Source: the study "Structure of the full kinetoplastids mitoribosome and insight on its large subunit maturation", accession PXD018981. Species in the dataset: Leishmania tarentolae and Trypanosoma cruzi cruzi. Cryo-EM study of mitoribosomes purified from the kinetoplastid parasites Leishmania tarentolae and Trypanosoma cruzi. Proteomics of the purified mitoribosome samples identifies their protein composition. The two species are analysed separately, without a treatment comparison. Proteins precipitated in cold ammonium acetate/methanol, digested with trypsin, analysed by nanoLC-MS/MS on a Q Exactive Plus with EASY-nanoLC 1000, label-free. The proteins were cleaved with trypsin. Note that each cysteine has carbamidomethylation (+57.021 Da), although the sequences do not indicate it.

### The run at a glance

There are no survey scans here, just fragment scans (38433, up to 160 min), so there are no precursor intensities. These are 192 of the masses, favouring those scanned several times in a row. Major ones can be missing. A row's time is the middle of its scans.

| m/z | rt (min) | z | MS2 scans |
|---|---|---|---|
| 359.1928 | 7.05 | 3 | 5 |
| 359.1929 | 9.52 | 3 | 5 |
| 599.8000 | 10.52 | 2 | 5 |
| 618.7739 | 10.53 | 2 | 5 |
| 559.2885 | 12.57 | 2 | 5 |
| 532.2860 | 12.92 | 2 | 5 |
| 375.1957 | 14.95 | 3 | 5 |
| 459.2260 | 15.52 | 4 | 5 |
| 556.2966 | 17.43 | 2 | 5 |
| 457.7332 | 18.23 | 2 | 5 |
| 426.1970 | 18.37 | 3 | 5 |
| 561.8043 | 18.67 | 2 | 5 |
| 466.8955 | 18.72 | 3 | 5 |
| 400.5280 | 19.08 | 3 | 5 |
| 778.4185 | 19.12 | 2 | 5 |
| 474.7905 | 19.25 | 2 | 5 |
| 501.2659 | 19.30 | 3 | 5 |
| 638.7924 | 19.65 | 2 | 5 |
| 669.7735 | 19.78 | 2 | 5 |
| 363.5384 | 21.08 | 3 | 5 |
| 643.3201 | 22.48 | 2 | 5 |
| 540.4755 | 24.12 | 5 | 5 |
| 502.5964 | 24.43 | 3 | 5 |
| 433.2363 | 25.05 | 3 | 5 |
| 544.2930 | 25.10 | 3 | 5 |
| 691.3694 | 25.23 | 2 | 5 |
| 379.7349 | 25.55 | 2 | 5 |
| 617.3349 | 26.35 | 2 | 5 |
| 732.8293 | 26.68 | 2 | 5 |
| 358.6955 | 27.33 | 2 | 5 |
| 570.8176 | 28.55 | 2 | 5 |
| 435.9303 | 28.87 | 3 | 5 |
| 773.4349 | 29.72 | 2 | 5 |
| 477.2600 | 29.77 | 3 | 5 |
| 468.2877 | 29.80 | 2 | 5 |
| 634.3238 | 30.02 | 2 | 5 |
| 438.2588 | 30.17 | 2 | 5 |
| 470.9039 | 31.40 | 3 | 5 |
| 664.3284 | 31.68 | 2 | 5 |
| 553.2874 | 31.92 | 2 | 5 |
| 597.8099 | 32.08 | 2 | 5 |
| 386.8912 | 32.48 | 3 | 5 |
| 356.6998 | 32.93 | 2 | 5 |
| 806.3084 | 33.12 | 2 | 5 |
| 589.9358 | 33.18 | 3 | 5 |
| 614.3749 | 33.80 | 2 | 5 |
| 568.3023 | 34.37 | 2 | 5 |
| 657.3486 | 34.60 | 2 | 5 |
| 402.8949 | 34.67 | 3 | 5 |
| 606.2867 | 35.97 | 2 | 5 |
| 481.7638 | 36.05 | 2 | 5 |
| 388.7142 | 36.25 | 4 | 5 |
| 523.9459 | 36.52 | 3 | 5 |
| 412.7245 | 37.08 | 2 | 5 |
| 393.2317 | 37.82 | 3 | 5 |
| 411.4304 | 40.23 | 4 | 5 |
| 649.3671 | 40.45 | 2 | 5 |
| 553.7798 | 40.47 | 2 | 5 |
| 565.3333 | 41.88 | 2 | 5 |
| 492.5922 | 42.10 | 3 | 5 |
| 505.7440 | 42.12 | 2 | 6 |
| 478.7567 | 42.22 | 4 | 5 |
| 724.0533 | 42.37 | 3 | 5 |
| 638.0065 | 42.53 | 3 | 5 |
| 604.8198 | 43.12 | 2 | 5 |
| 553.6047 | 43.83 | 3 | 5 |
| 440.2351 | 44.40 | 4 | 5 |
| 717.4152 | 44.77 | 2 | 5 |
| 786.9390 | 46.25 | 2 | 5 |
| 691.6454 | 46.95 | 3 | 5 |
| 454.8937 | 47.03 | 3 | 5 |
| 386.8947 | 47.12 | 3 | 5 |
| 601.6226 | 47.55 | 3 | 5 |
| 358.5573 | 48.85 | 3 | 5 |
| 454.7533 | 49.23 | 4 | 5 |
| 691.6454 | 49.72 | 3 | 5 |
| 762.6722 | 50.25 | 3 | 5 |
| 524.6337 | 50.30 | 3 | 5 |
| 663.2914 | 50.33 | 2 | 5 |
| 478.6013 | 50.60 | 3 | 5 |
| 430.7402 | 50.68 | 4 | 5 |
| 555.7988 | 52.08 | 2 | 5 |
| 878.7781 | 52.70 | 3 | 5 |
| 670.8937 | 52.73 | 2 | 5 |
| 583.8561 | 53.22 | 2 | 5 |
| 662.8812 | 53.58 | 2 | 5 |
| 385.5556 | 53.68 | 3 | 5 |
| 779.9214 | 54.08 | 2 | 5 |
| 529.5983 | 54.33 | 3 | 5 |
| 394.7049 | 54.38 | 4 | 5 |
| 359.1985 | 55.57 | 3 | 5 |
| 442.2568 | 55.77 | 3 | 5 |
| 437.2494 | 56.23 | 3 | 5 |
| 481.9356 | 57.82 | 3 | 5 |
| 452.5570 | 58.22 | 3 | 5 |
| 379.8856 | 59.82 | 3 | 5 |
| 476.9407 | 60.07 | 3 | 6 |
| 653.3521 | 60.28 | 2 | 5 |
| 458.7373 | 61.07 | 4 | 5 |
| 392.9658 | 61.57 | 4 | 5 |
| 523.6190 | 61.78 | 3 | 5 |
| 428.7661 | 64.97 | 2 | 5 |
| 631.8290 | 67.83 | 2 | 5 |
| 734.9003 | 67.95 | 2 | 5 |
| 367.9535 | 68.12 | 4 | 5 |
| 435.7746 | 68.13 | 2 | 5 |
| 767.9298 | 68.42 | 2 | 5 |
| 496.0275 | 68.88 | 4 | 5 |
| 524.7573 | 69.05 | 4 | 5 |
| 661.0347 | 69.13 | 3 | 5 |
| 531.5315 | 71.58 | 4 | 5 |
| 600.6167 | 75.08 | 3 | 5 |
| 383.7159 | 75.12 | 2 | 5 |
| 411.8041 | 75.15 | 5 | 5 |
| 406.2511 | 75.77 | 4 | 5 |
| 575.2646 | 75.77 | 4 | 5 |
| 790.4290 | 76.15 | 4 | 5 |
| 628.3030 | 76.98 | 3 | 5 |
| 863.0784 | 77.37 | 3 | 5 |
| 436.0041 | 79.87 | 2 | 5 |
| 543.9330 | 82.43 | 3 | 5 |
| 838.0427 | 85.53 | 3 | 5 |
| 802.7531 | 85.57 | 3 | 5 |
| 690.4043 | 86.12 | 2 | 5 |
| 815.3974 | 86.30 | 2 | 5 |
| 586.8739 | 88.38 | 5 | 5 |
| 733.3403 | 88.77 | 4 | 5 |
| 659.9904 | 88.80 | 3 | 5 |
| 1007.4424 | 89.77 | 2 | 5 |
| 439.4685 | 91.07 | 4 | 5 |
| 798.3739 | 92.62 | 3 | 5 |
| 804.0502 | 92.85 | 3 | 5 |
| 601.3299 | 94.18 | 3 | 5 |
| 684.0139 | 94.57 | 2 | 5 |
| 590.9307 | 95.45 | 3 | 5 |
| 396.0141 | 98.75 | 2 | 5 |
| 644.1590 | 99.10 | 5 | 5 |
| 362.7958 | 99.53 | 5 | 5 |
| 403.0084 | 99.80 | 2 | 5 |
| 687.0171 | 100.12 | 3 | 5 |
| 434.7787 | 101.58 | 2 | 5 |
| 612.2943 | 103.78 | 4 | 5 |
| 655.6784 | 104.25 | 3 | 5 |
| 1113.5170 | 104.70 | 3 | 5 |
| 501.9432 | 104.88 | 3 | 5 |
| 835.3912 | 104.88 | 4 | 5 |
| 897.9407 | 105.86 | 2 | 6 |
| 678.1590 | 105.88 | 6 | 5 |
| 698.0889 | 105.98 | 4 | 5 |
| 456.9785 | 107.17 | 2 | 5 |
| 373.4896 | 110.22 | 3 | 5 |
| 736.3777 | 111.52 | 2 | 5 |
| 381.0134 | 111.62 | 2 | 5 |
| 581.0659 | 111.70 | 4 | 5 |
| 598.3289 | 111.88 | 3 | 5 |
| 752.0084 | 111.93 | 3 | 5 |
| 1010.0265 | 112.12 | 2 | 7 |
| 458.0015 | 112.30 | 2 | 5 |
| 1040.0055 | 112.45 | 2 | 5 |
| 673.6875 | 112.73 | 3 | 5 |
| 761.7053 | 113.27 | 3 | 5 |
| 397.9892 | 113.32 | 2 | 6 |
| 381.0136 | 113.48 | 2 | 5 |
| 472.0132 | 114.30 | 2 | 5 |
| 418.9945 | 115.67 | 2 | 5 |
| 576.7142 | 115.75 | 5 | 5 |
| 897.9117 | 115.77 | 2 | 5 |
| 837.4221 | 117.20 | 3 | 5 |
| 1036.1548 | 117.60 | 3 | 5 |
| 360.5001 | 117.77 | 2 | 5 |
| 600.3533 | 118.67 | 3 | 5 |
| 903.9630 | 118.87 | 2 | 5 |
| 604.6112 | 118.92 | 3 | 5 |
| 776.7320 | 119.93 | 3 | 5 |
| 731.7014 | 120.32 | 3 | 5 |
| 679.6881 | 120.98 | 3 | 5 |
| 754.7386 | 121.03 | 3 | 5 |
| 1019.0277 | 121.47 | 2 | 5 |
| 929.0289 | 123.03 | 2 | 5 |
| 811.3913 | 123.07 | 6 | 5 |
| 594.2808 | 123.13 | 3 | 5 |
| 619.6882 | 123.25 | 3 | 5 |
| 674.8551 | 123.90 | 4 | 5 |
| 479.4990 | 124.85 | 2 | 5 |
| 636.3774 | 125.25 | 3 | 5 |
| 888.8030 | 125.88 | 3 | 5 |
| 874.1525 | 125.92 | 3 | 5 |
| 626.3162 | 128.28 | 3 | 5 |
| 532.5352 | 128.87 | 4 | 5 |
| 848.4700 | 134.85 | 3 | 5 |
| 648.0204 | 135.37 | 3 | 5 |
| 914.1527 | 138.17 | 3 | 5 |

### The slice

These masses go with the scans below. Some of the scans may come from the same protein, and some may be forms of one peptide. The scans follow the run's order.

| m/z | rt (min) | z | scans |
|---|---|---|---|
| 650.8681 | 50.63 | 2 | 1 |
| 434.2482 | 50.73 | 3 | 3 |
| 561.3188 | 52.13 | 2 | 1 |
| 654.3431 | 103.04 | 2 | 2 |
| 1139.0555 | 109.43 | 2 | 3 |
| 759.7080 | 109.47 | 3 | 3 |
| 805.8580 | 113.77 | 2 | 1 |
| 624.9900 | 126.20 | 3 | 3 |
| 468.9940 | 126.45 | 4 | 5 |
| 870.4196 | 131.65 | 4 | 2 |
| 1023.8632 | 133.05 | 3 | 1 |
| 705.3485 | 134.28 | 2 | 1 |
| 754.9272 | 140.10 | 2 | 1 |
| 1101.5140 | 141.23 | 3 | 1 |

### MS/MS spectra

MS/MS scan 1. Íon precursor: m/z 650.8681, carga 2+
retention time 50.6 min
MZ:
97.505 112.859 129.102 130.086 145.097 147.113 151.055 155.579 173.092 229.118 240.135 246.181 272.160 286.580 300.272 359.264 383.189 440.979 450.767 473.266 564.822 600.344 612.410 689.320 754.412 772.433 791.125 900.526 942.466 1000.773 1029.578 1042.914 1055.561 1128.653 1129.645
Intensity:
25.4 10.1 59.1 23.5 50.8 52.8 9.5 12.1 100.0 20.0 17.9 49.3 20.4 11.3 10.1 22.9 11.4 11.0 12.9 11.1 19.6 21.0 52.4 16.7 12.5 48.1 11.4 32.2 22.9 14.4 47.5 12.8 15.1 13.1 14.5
What each peak is: [(147.113, "y1 +K"), (246.181, "y2 +V"), (359.264, "y3 +L"), (612.410, "y6 +PGV"), (772.433, "y7 +C"), (900.526, "y8 +K"), (450.767, "y8²⁺"), (1029.578, "y9 +E"), (1128.653, "y10 +V"), (564.822, "y10²⁺"), (600.344, "y11²⁺ +A"), (173.092, "b2 +TA"), (272.160, "b3 +V"), (689.320, "b6 +EKC"), (942.466, "b9 +PGV"), (1055.561, "b10 +L"), (129.102, "y1-H2O"), (130.086, "y1-NH3"), (383.189, "b4-H2O"), (145.097, "a2"), (229.118, "int. VE")]
Best match: TAVEKCPGVLVK
Certainty: 99%

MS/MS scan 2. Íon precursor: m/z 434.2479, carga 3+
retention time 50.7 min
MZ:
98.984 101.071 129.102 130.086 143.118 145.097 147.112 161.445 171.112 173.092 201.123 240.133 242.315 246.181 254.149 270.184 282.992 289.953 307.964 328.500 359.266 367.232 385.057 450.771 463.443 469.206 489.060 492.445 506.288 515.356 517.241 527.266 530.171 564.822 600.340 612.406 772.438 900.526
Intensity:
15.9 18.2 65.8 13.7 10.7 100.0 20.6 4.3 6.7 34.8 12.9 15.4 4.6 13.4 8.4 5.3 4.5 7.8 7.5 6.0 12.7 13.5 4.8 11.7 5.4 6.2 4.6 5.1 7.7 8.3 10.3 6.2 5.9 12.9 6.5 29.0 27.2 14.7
The same neutral mass as scan 1, in a different charge state and at about the same time. Shared peaks include that scan's y2, y3, y6, y7, y8, y8²⁺, y10²⁺ and y11²⁺.
What each peak is: [(147.112, "y1 +K"), (246.181, "y2 +V"), (359.266, "y3 +L"), (515.356, "y5 +GV"), (612.406, "y6 +P"), (772.438, "y7 +C"), (900.526, "y8 +K"), (450.771, "y8²⁺"), (564.822, "y10²⁺ +VE"), (600.340, "y11²⁺ +A"), (173.092, "b2 +TA"), (129.102, "y1-H2O"), (130.086, "y1-NH3"), (506.288, "y9-H2O²⁺"), (254.149, "b3-H2O"), (145.097, "a2"), (143.118, "int. AV-CO"), (171.112, "int. AV"), (367.232, "int. PGVL"), (517.241, "int. VEKC")]
Best match: TAVEKCPGVLVK
Certainty: 99%

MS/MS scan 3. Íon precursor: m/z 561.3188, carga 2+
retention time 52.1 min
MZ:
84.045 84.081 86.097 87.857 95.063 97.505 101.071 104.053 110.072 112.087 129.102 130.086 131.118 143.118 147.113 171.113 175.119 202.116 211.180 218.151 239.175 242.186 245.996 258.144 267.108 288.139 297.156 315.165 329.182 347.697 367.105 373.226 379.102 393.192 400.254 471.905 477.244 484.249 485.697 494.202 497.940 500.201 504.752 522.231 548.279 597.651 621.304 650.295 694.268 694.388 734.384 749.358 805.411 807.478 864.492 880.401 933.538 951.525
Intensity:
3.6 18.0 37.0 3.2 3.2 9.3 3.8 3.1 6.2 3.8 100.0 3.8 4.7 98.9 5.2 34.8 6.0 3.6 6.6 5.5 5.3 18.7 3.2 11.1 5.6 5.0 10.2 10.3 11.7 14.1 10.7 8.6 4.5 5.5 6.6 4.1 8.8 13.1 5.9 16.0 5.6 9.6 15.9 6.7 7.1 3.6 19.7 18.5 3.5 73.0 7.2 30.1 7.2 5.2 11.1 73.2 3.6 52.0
What each peak is: [(147.113, "y1 +K"), (218.151, "y2 +A"), (484.249, "y4 +HE"), (694.388, "y6 +PL"), (347.697, "y6²⁺"), (807.478, "y7 +L"), (864.492, "y8 +G"), (951.525, "y9 +S"), (171.113, "b2 +AV"), (258.144, "b3 +S"), (315.165, "b4 +G"), (129.102, "y1-H2O"), (130.086, "y1-NH3"), (329.182, "y3-H2O"), (297.156, "b4-H2O"), (143.118, "a2"), (267.108, "int. HE"), (477.244, "int. PLHE"), (548.279, "int. PLHEA"), (84.045, "E-H2O immonium"), (84.081, "K-NH3 immonium"), (86.097, "L/I immonium"), (110.072, "H immonium")]
Best match: AVSGLPLHEAK
Certainty: 99%

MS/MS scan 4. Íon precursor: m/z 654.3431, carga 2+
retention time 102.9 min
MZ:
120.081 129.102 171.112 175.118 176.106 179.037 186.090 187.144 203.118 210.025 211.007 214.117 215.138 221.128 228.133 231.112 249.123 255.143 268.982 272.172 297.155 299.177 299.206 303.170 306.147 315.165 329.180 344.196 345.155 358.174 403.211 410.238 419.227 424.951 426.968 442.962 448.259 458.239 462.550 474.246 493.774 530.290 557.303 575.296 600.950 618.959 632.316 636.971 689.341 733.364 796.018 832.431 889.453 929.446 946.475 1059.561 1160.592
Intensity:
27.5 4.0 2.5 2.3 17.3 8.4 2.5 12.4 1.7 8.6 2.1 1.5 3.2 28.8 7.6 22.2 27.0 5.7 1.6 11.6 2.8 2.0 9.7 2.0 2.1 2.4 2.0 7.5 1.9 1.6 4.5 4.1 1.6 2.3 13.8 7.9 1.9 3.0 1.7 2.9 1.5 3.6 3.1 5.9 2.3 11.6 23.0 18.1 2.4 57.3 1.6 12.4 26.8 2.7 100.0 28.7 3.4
What each peak is: [(175.118, "y1 +R"), (272.172, "y2 +P"), (403.211, "y3 +M"), (474.246, "y4 +A"), (575.296, "y5 +T"), (632.316, "y6 +G"), (733.364, "y7 +T"), (832.431, "y8 +V"), (889.453, "y9 +G"), (946.475, "y10 +G"), (1059.561, "y11 +I"), (530.290, "y11²⁺"), (249.123, "b2 +FT"), (419.227, "b4 +IG"), (255.143, "y2-NH3"), (929.446, "y10-NH3"), (231.112, "b2-H2O"), (344.196, "b3-H2O"), (458.239, "b5-H2O"), (557.303, "b6-H2O"), (221.128, "a2"), (171.112, "int. IG"), (187.144, "int. TI-CO"), (214.117, "int. GGV"), (215.138, "int. TI"), (228.133, "int. IGG"), (315.165, "int. GGVT"), (329.180, "int. TIGG"), (120.081, "F immonium")]
Best match: FTIGGVTGTAMPR
Certainty: 99%

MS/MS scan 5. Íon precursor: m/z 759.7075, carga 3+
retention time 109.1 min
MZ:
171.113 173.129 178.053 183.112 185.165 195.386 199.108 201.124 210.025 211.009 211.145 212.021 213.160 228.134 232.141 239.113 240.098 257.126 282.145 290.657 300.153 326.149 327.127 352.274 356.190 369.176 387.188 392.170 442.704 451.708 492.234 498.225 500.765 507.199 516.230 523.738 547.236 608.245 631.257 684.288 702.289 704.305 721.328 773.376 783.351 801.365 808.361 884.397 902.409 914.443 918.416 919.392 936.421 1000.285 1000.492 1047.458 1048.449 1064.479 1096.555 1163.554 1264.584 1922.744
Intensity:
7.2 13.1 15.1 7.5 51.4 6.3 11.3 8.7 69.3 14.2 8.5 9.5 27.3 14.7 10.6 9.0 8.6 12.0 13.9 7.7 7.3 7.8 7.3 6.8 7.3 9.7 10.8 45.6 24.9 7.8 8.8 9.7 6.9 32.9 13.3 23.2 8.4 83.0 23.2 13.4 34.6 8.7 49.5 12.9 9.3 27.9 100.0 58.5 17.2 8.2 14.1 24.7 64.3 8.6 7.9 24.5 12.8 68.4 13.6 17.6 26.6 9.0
What each peak is: [(232.141, "y2 +GR"), (392.170, "y3 +C"), (507.199, "y4 +D"), (608.245, "y5 +T"), (721.328, "y6 +L"), (808.361, "y7 +S"), (936.421, "y8 +Q"), (1064.479, "y9 +Q"), (1163.554, "y10 +V"), (1264.584, "y11 +T"), (213.160, "b2 +VL"), (914.443, "b9"), (704.305, "y6-NH3"), (918.416, "y8-H2O"), (919.392, "y8-NH3"), (1047.458, "y9-NH3"), (523.738, "y9-H2O²⁺"), (1096.555, "b11-H2O"), (185.165, "a2"), (171.113, "int. AV"), (173.129, "int. VT-CO"), (183.112, "int. VT-H2O"), (199.108, "int. PT"), (201.124, "int. VT"), (211.145, "int. LP"), (228.134, "int. VQ"), (257.126, "int. QQ"), (282.145, "int. PTT-H2O"), (300.153, "int. PTT"), (356.190, "int. VQQ"), (387.188, "int. PTTS"), (516.230, "int. PTTSE"), (631.257, "int. PTTSED")]
Best match: VLPTTSEDAVTVQQSLTDCGR
Certainty: 99%

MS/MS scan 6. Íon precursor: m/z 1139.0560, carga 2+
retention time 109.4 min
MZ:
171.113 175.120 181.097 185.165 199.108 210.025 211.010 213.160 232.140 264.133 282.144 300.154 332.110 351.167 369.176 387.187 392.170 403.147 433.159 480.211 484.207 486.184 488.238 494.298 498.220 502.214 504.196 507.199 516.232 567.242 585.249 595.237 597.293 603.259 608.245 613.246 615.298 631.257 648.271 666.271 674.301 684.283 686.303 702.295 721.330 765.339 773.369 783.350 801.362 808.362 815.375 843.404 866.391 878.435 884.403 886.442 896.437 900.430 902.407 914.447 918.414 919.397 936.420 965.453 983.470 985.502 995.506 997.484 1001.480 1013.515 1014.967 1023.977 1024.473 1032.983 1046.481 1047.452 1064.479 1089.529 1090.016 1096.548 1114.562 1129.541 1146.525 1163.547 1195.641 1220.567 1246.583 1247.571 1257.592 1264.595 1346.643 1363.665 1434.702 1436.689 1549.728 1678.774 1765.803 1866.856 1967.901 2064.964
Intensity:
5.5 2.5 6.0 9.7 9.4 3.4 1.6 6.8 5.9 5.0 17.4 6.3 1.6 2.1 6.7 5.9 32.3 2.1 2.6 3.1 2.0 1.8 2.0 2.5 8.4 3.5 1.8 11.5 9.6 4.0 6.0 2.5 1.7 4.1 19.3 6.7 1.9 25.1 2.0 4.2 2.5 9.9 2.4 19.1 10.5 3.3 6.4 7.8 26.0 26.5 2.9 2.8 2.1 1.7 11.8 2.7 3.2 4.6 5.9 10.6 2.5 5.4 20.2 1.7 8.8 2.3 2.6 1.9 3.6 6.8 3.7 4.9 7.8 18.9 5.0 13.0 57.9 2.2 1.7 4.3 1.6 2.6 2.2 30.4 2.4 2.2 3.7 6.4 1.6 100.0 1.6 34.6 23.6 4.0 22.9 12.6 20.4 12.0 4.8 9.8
Same neutral mass as scan 5, at another charge and at about the same time. Shared peaks include scan 5's y4, y5, y6, y7, y8, y9, y10 and y11.
What each peak is: [(175.120, "y1 +R"), (232.140, "y2 +G"), (392.170, "y3 +C"), (507.199, "y4 +D"), (608.245, "y5 +T"), (721.330, "y6 +L"), (808.362, "y7 +S"), (936.420, "y8 +Q"), (1064.479, "y9 +Q"), (1163.547, "y10 +V"), (1264.595, "y11 +T"), (1363.665, "y12 +V"), (1434.702, "y13 +A"), (1549.728, "y14 +D"), (1678.774, "y15 +E"), (1765.803, "y16 +S"), (1866.856, "y17 +T"), (1967.901, "y18 +T"), (2064.964, "y19 +P"), (1032.983, "y19²⁺"), (1089.529, "y20²⁺ +L"), (213.160, "b2 +VL"), (843.404, "b8"), (914.447, "b9 +A"), (1013.515, "b10 +V"), (1114.562, "b11 +T"), (918.414, "y8-H2O"), (919.397, "y8-NH3"), (1047.452, "y9-NH3"), (1146.525, "y10-NH3"), (1246.583, "y11-H2O"), (1247.571, "y11-NH3"), (1346.643, "y12-NH3"), (1023.977, "y19-H2O²⁺"), (1024.473, "y19-NH3²⁺"), (494.298, "b5-H2O"), (896.437, "b9-H2O"), (995.506, "b10-H2O"), (1096.548, "b11-H2O"), (185.165, "a2"), (171.113, "int. AV"), (181.097, "int. PT-H2O"), (199.108, "int. PT"), (282.144, "int. PTT-H2O"), (300.154, "int. PTT"), (332.110, "int. SED"), (387.187, "int. PTTS"), (403.147, "int. SEDA"), (433.159, "int. TSED"), (516.232, "int. PTTSE"), (631.257, "int. PTTSED")]
Best match: VLPTTSEDAVTVQQSLTDCGR
Certainty: 99%

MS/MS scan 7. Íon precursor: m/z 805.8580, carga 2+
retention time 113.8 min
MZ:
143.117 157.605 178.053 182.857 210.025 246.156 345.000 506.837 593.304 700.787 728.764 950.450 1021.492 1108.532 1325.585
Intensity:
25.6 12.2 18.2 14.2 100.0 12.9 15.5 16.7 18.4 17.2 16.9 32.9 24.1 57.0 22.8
What each peak is: [(246.156, "y2 +AR"), (593.304, "y5 +AEF"), (950.450, "y8 +DEI"), (1021.492, "y9 +A"), (1108.532, "y10 +S"), (1325.585, "y12 +GC"), (143.117, "a2")]
Best match: GLDGCSADEIAEFAR
Certainty: 90%

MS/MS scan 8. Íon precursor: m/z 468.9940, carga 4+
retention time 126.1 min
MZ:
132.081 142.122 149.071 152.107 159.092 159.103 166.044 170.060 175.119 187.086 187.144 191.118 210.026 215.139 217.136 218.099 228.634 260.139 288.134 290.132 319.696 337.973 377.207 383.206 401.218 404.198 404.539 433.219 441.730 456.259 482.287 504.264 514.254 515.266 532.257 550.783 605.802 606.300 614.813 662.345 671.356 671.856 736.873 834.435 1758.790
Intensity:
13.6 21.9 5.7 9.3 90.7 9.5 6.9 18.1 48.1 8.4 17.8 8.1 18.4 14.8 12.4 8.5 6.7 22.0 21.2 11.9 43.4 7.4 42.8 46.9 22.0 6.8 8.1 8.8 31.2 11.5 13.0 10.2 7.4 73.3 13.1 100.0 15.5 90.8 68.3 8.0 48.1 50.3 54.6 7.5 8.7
What each peak is: [(175.119, "y1 +R"), (482.287, "y4 +GHL"), (319.696, "y5²⁺ +R"), (377.207, "y6²⁺ +D"), (441.730, "y7²⁺ +E"), (515.266, "y8²⁺ +F"), (550.783, "y9²⁺ +A"), (614.813, "y10²⁺ +Q"), (671.356, "y11²⁺ +I"), (736.873, "y12²⁺ +M"), (215.139, "b2 +LT"), (401.218, "b3 +W"), (532.257, "b4 +M"), (433.219, "y7-NH3²⁺"), (605.802, "y10-H2O²⁺"), (606.300, "y10-NH3²⁺"), (662.345, "y11-H2O²⁺"), (383.206, "b3-H2O"), (187.144, "a2"), (504.264, "a4"), (260.139, "int. TW-CO"), (288.134, "int. TW"), (159.092, "W immonium"), (671.856, "y11²⁺ isotope")]
Best match: LTWMIQAFEDRGHLR
Certainty: 99%

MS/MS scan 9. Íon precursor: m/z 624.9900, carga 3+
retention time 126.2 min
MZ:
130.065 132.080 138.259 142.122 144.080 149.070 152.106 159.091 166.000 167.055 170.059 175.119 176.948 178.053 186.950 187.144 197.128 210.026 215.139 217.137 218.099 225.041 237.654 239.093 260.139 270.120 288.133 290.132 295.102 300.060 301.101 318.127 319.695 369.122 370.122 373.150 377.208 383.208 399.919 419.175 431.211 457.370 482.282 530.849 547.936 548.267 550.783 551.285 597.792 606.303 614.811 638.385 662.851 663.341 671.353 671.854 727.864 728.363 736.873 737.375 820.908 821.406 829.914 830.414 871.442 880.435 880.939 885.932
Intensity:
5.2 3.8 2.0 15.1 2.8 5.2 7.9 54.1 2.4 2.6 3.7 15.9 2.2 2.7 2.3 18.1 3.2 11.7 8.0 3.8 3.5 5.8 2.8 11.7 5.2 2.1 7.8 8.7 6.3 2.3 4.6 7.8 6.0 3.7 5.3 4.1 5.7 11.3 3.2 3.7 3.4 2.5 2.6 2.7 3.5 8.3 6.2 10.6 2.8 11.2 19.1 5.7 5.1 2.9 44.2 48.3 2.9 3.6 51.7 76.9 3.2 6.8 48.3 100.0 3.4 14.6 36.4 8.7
The same neutral mass as scan 8, at another charge and at about the same time. Shared peaks include that scan's y1, y4, y5²⁺, y6²⁺, y9²⁺, y10²⁺, y11²⁺ and y12²⁺.
What each peak is: [(175.119, "y1 +R"), (482.282, "y4 +GHL"), (638.385, "y5 +R"), (319.695, "y5²⁺"), (377.208, "y6²⁺ +D"), (550.783, "y9²⁺ +AFE"), (614.811, "y10²⁺ +Q"), (671.353, "y11²⁺ +I"), (736.873, "y12²⁺ +M"), (829.914, "y13²⁺ +W"), (880.435, "y14²⁺ +T"), (215.139, "b2 +LT"), (606.303, "y10-NH3²⁺"), (727.864, "y12-H2O²⁺"), (728.363, "y12-NH3²⁺"), (820.908, "y13-H2O²⁺"), (821.406, "y13-NH3²⁺"), (197.128, "b2-H2O"), (383.208, "b3-H2O"), (187.144, "a2"), (260.139, "int. TW-CO"), (288.133, "int. TW"), (290.132, "int. WM-CO"), (318.127, "int. WM"), (419.175, "int. TWM"), (431.211, "int. WMI"), (159.091, "W immonium"), (671.854, "y11²⁺ isotope"), (737.375, "y12²⁺ isotope")]
Best match: LTWMIQAFEDRGHLR
Certainty: 99%

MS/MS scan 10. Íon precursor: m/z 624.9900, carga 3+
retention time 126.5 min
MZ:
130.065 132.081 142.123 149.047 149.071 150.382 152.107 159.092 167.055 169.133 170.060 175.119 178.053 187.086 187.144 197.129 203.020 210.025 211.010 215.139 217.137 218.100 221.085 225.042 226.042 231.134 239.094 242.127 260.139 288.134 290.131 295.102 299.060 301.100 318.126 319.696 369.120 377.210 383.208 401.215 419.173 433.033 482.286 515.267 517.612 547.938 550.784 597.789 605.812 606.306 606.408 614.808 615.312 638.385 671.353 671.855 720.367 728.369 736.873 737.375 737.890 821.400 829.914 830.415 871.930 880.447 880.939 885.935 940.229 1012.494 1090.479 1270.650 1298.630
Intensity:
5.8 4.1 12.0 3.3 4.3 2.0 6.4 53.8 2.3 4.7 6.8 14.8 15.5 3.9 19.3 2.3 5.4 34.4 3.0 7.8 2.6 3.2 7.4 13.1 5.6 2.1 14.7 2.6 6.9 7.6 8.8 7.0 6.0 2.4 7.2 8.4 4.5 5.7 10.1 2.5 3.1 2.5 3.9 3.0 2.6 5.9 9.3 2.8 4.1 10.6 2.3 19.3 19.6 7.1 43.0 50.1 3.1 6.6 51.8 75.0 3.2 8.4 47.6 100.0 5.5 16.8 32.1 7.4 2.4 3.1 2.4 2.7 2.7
The same precursor as scan 9 and at about the same time. The peaks in common include that scan's y5²⁺, y6²⁺, y9²⁺, y10²⁺, y11²⁺, y12²⁺, y13²⁺ and y14²⁺.
What each peak is: [(175.119, "y1 +R"), (482.286, "y4 +GHL"), (638.385, "y5 +R"), (319.696, "y5²⁺"), (377.210, "y6²⁺ +D"), (515.267, "y8²⁺ +FE"), (550.784, "y9²⁺ +A"), (614.808, "y10²⁺ +Q"), (671.353, "y11²⁺ +I"), (736.873, "y12²⁺ +M"), (829.914, "y13²⁺ +W"), (880.447, "y14²⁺ +T"), (215.139, "b2 +LT"), (401.215, "b3 +W"), (1012.494, "y8-NH3"), (605.812, "y10-H2O²⁺"), (606.306, "y10-NH3²⁺"), (728.369, "y12-NH3²⁺"), (821.400, "y13-NH3²⁺"), (871.930, "y14-NH3²⁺"), (197.129, "b2-H2O"), (383.208, "b3-H2O"), (187.144, "a2"), (260.139, "int. TW-CO"), (288.134, "int. TW"), (290.131, "int. WM-CO"), (318.126, "int. WM"), (419.173, "int. TWM"), (159.092, "W immonium"), (615.312, "y10²⁺ isotope"), (671.855, "y11²⁺ isotope"), (737.375, "y12²⁺ isotope")]
Best match: LTWMIQAFEDRGHLR
Certainty: 99%

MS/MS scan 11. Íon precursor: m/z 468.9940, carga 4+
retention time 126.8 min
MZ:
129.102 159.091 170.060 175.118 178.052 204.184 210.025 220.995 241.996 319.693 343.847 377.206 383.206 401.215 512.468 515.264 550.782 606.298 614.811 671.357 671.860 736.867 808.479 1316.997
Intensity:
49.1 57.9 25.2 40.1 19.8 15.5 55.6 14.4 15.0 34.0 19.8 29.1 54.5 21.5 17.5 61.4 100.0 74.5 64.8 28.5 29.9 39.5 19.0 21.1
Same precursor as scan 8. The peaks in common include that scan's y1, y5²⁺, y6²⁺, y8²⁺, y9²⁺, y10²⁺, y11²⁺ and y12²⁺.
What each peak is: [(175.118, "y1 +R"), (319.693, "y5²⁺"), (377.206, "y6²⁺ +D"), (515.264, "y8²⁺ +FE"), (343.847, "y8³⁺"), (550.782, "y9²⁺ +A"), (614.811, "y10²⁺ +Q"), (671.357, "y11²⁺ +I"), (736.867, "y12²⁺ +M"), (401.215, "b3 +LTW"), (606.298, "y10-NH3²⁺"), (383.206, "b3-H2O"), (159.091, "W immonium"), (671.860, "y11²⁺ isotope")]
Best match: LTWMIQAFEDRGHLR
Certainty: 99%

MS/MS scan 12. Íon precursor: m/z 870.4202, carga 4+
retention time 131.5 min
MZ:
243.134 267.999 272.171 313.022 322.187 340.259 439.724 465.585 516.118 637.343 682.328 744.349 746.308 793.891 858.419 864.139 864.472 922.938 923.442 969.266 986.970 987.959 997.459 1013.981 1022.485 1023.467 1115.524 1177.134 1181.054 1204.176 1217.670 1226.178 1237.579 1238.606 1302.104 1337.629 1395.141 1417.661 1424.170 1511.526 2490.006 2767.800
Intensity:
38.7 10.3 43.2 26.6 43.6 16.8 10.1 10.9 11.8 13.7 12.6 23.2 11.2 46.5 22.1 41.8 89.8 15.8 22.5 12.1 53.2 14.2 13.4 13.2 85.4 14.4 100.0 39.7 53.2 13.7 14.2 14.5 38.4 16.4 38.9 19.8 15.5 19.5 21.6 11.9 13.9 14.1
What each peak is: [(272.171, "y2 +PR"), (637.343, "y5 +HVE"), (793.891, "y13²⁺"), (858.419, "y14²⁺ +E"), (922.938, "y15²⁺ +E"), (986.970, "y16²⁺ +Q"), (1022.485, "y17²⁺ +A"), (1115.524, "y18²⁺ +W"), (340.259, "b3 +LLL"), (1013.981, "y17-NH3²⁺"), (1417.661, "b12-H2O"), (923.442, "y15²⁺ isotope")]
Best match: LLLDYGNAELM[Oxidation]WAQEEPRNQGAYYHVEPR
Certainty: 90%

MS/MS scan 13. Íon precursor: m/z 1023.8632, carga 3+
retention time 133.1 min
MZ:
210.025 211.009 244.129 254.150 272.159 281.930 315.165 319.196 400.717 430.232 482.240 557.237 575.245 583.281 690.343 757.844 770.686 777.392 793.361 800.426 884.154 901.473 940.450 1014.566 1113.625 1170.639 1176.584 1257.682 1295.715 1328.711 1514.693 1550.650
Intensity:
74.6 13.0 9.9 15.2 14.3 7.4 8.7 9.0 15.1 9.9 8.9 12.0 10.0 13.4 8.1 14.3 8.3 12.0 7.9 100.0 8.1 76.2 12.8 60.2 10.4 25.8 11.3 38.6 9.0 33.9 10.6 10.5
What each peak is: [(319.196, "y3 +TAK"), (800.426, "y7"), (400.717, "y7²⁺"), (901.473, "y8 +T"), (1014.566, "y9 +I"), (1113.625, "y10 +V"), (1170.639, "y11 +G"), (1257.682, "y12 +S"), (1328.711, "y13 +A"), (272.159, "b3 +ISA"), (430.232, "y4-NH3"), (254.150, "b3-H2O"), (244.129, "int. SGV"), (315.165, "int. VASG"), (583.281, "int. PQQQT")]
Best match: ISAM[Oxidation]GDLFNKYSGELVASGVITPQQQTAK
Certainty: 90%

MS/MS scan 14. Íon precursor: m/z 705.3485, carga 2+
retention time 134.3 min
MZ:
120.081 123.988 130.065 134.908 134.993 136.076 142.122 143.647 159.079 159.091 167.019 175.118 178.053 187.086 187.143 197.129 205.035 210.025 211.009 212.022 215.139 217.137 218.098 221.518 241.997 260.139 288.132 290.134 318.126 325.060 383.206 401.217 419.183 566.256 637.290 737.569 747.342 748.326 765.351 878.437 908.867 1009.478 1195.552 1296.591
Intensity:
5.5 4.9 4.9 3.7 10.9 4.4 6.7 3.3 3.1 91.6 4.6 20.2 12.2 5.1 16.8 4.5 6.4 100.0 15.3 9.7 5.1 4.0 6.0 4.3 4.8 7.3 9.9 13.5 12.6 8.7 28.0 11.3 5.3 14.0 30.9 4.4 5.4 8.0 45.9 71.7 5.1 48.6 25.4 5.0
Compared with scan 8, this peptide measures about 463.26 Da lighter. Recurring here: scan 8's b2, b3 and y1.
What each peak is: [(175.118, "y1 +R"), (419.183, "y3 +ED"), (566.256, "y4 +F"), (637.290, "y5 +A"), (765.351, "y6 +Q"), (878.437, "y7 +I"), (1009.478, "y8 +M"), (1195.552, "y9 +W"), (1296.591, "y10 +T"), (215.139, "b2 +LT"), (401.217, "b3 +W"), (747.342, "y6-H2O"), (748.326, "y6-NH3"), (197.129, "b2-H2O"), (383.206, "b3-H2O"), (187.143, "a2"), (260.139, "int. TW-CO"), (288.132, "int. TW"), (318.126, "int. WM"), (120.081, "F immonium"), (159.091, "W immonium")]
Best match: LTWMIQAFEDR
Certainty: 99%

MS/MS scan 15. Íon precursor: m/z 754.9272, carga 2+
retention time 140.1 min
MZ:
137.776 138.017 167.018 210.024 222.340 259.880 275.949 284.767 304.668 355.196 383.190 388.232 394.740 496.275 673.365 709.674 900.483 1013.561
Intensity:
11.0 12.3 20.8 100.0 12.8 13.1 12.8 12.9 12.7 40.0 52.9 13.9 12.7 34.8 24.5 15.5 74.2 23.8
What each peak is: [(388.232, "y4"), (673.365, "y7 +VAD"), (900.483, "y10 +GAV"), (1013.561, "y11 +I"), (383.190, "b4"), (496.275, "b5 +L"), (355.196, "a4")]
Best match: [Gln->pyro-Glu]-QTGLLIGAVVADAAAR
Certainty: 90%

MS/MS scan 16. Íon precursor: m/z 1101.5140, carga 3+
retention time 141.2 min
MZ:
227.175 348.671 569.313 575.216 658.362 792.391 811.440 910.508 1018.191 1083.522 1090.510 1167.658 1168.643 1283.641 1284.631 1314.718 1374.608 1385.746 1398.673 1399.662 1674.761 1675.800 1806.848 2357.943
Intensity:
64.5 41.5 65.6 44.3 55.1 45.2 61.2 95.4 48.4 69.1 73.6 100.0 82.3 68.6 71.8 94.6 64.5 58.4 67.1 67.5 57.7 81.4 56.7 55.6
What each peak is: [(792.391, "y6"), (1284.631, "y10"), (1399.662, "y11 +D"), (1675.800, "y13 +YL"), (1806.848, "y14 +M"), (1090.510, "y19²⁺"), (227.175, "b2 +LL")]
Best match: LLYENDNFLSGSAAMYLDSLYQ[Deamidated]SWKEDK isolated at M+1
Certainty: 60%
Also possible: LLYENDN[Deamidated]FLSGSAAMYLDSLYQSWKEDK isolated at M+1, probability 15%; LLYEN[Deamidated]DNFLSGSAAMYLDSLYQSWKEDK isolated at M+1, probability 15%

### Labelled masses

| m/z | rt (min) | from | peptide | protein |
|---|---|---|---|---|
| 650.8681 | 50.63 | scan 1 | TAVEKCPGVLVK | Ribosomal protein L7/L12 (A0A7J6Y0L3) |
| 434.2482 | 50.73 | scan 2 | TAVEKCPGVLVK | Ribosomal protein L7/L12 (A0A7J6Y0L3) |
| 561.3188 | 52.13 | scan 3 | AVSGLPLHEAK | Ribosomal protein L7/L12 (A0A7J6Y0L3) |
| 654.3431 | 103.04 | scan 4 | FTIGGVTGTAMPR | Ribosomal protein L7/L12 (A0A7J6Y0L3) |
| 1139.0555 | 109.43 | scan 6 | VLPTTSEDAVTVQQSLTDCGR | oxoglutarate dehydrogenase (succinyl-transferring) (A0A2V2WJP5) |
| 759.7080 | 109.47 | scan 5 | VLPTTSEDAVTVQQSLTDCGR | oxoglutarate dehydrogenase (succinyl-transferring) (A0A2V2WJP5) |
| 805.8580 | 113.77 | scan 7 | GLDGCSADEIAEFAR | ADP-ribosylglycohydrolase (A0A7J6Y5V9) |
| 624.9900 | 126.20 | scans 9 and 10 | LTWMIQAFEDRGHLR | oxoglutarate dehydrogenase (succinyl-transferring) (A0A2V2WJP5) |
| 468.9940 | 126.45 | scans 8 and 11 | LTWMIQAFEDRGHLR | oxoglutarate dehydrogenase (succinyl-transferring) (A0A2V2WJP5) |
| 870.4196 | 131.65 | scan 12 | LLLDYGNAELM[Oxidation]WAQEEPRNQGAYYHVEPR | a variant or close relative of oxoglutarate dehydrogenase (succinyl-transferring) (A0A2V2WJP5) |
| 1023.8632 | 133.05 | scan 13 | ISAM[Oxidation]GDLFNKYSGELVASGVITPQQQTAK | a variant or close relative of oxoglutarate dehydrogenase (succinyl-transferring) (A0A2V2WJP5) |
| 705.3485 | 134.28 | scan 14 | LTWMIQAFEDR | oxoglutarate dehydrogenase (succinyl-transferring) (A0A2V2WJP5) |
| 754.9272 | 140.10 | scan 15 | [Gln->pyro-Glu]-QTGLLIGAVVADAAAR | ADP-ribosylglycohydrolase (A0A7J6Y5V9) |
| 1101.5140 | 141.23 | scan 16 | LLYENDNFLSGSAAMYLDSLYQ[Deamidated]SWKEDK isolated at M+1 (uncertain) | oxoglutarate dehydrogenase (succinyl-transferring) (A0A2V2WJP5) |

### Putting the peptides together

- Scans 1, 2, 3 and 4: 3 peptides of Ribosomal protein L7/L12 (ECC02_006777, A0A7J6Y0L3, Trypanosoma cruzi). These scans cover residues 20-32 and 160-182 of its 206 residues.
- Scans 5, 6, 8, 9, 10, 11, 12, 13, 14 and 16: 6 peptides of oxoglutarate dehydrogenase (succinyl-transferring) (C3747_85g203, A0A2V2WJP5, Trypanosoma cruzi) or of its close relatives.
- Scans 7 and 15: 2 peptides of ADP-ribosylglycohydrolase (ECC02_004841, A0A7J6Y5V9, Trypanosoma cruzi). These scans cover residues 31-61 of its 384 residues.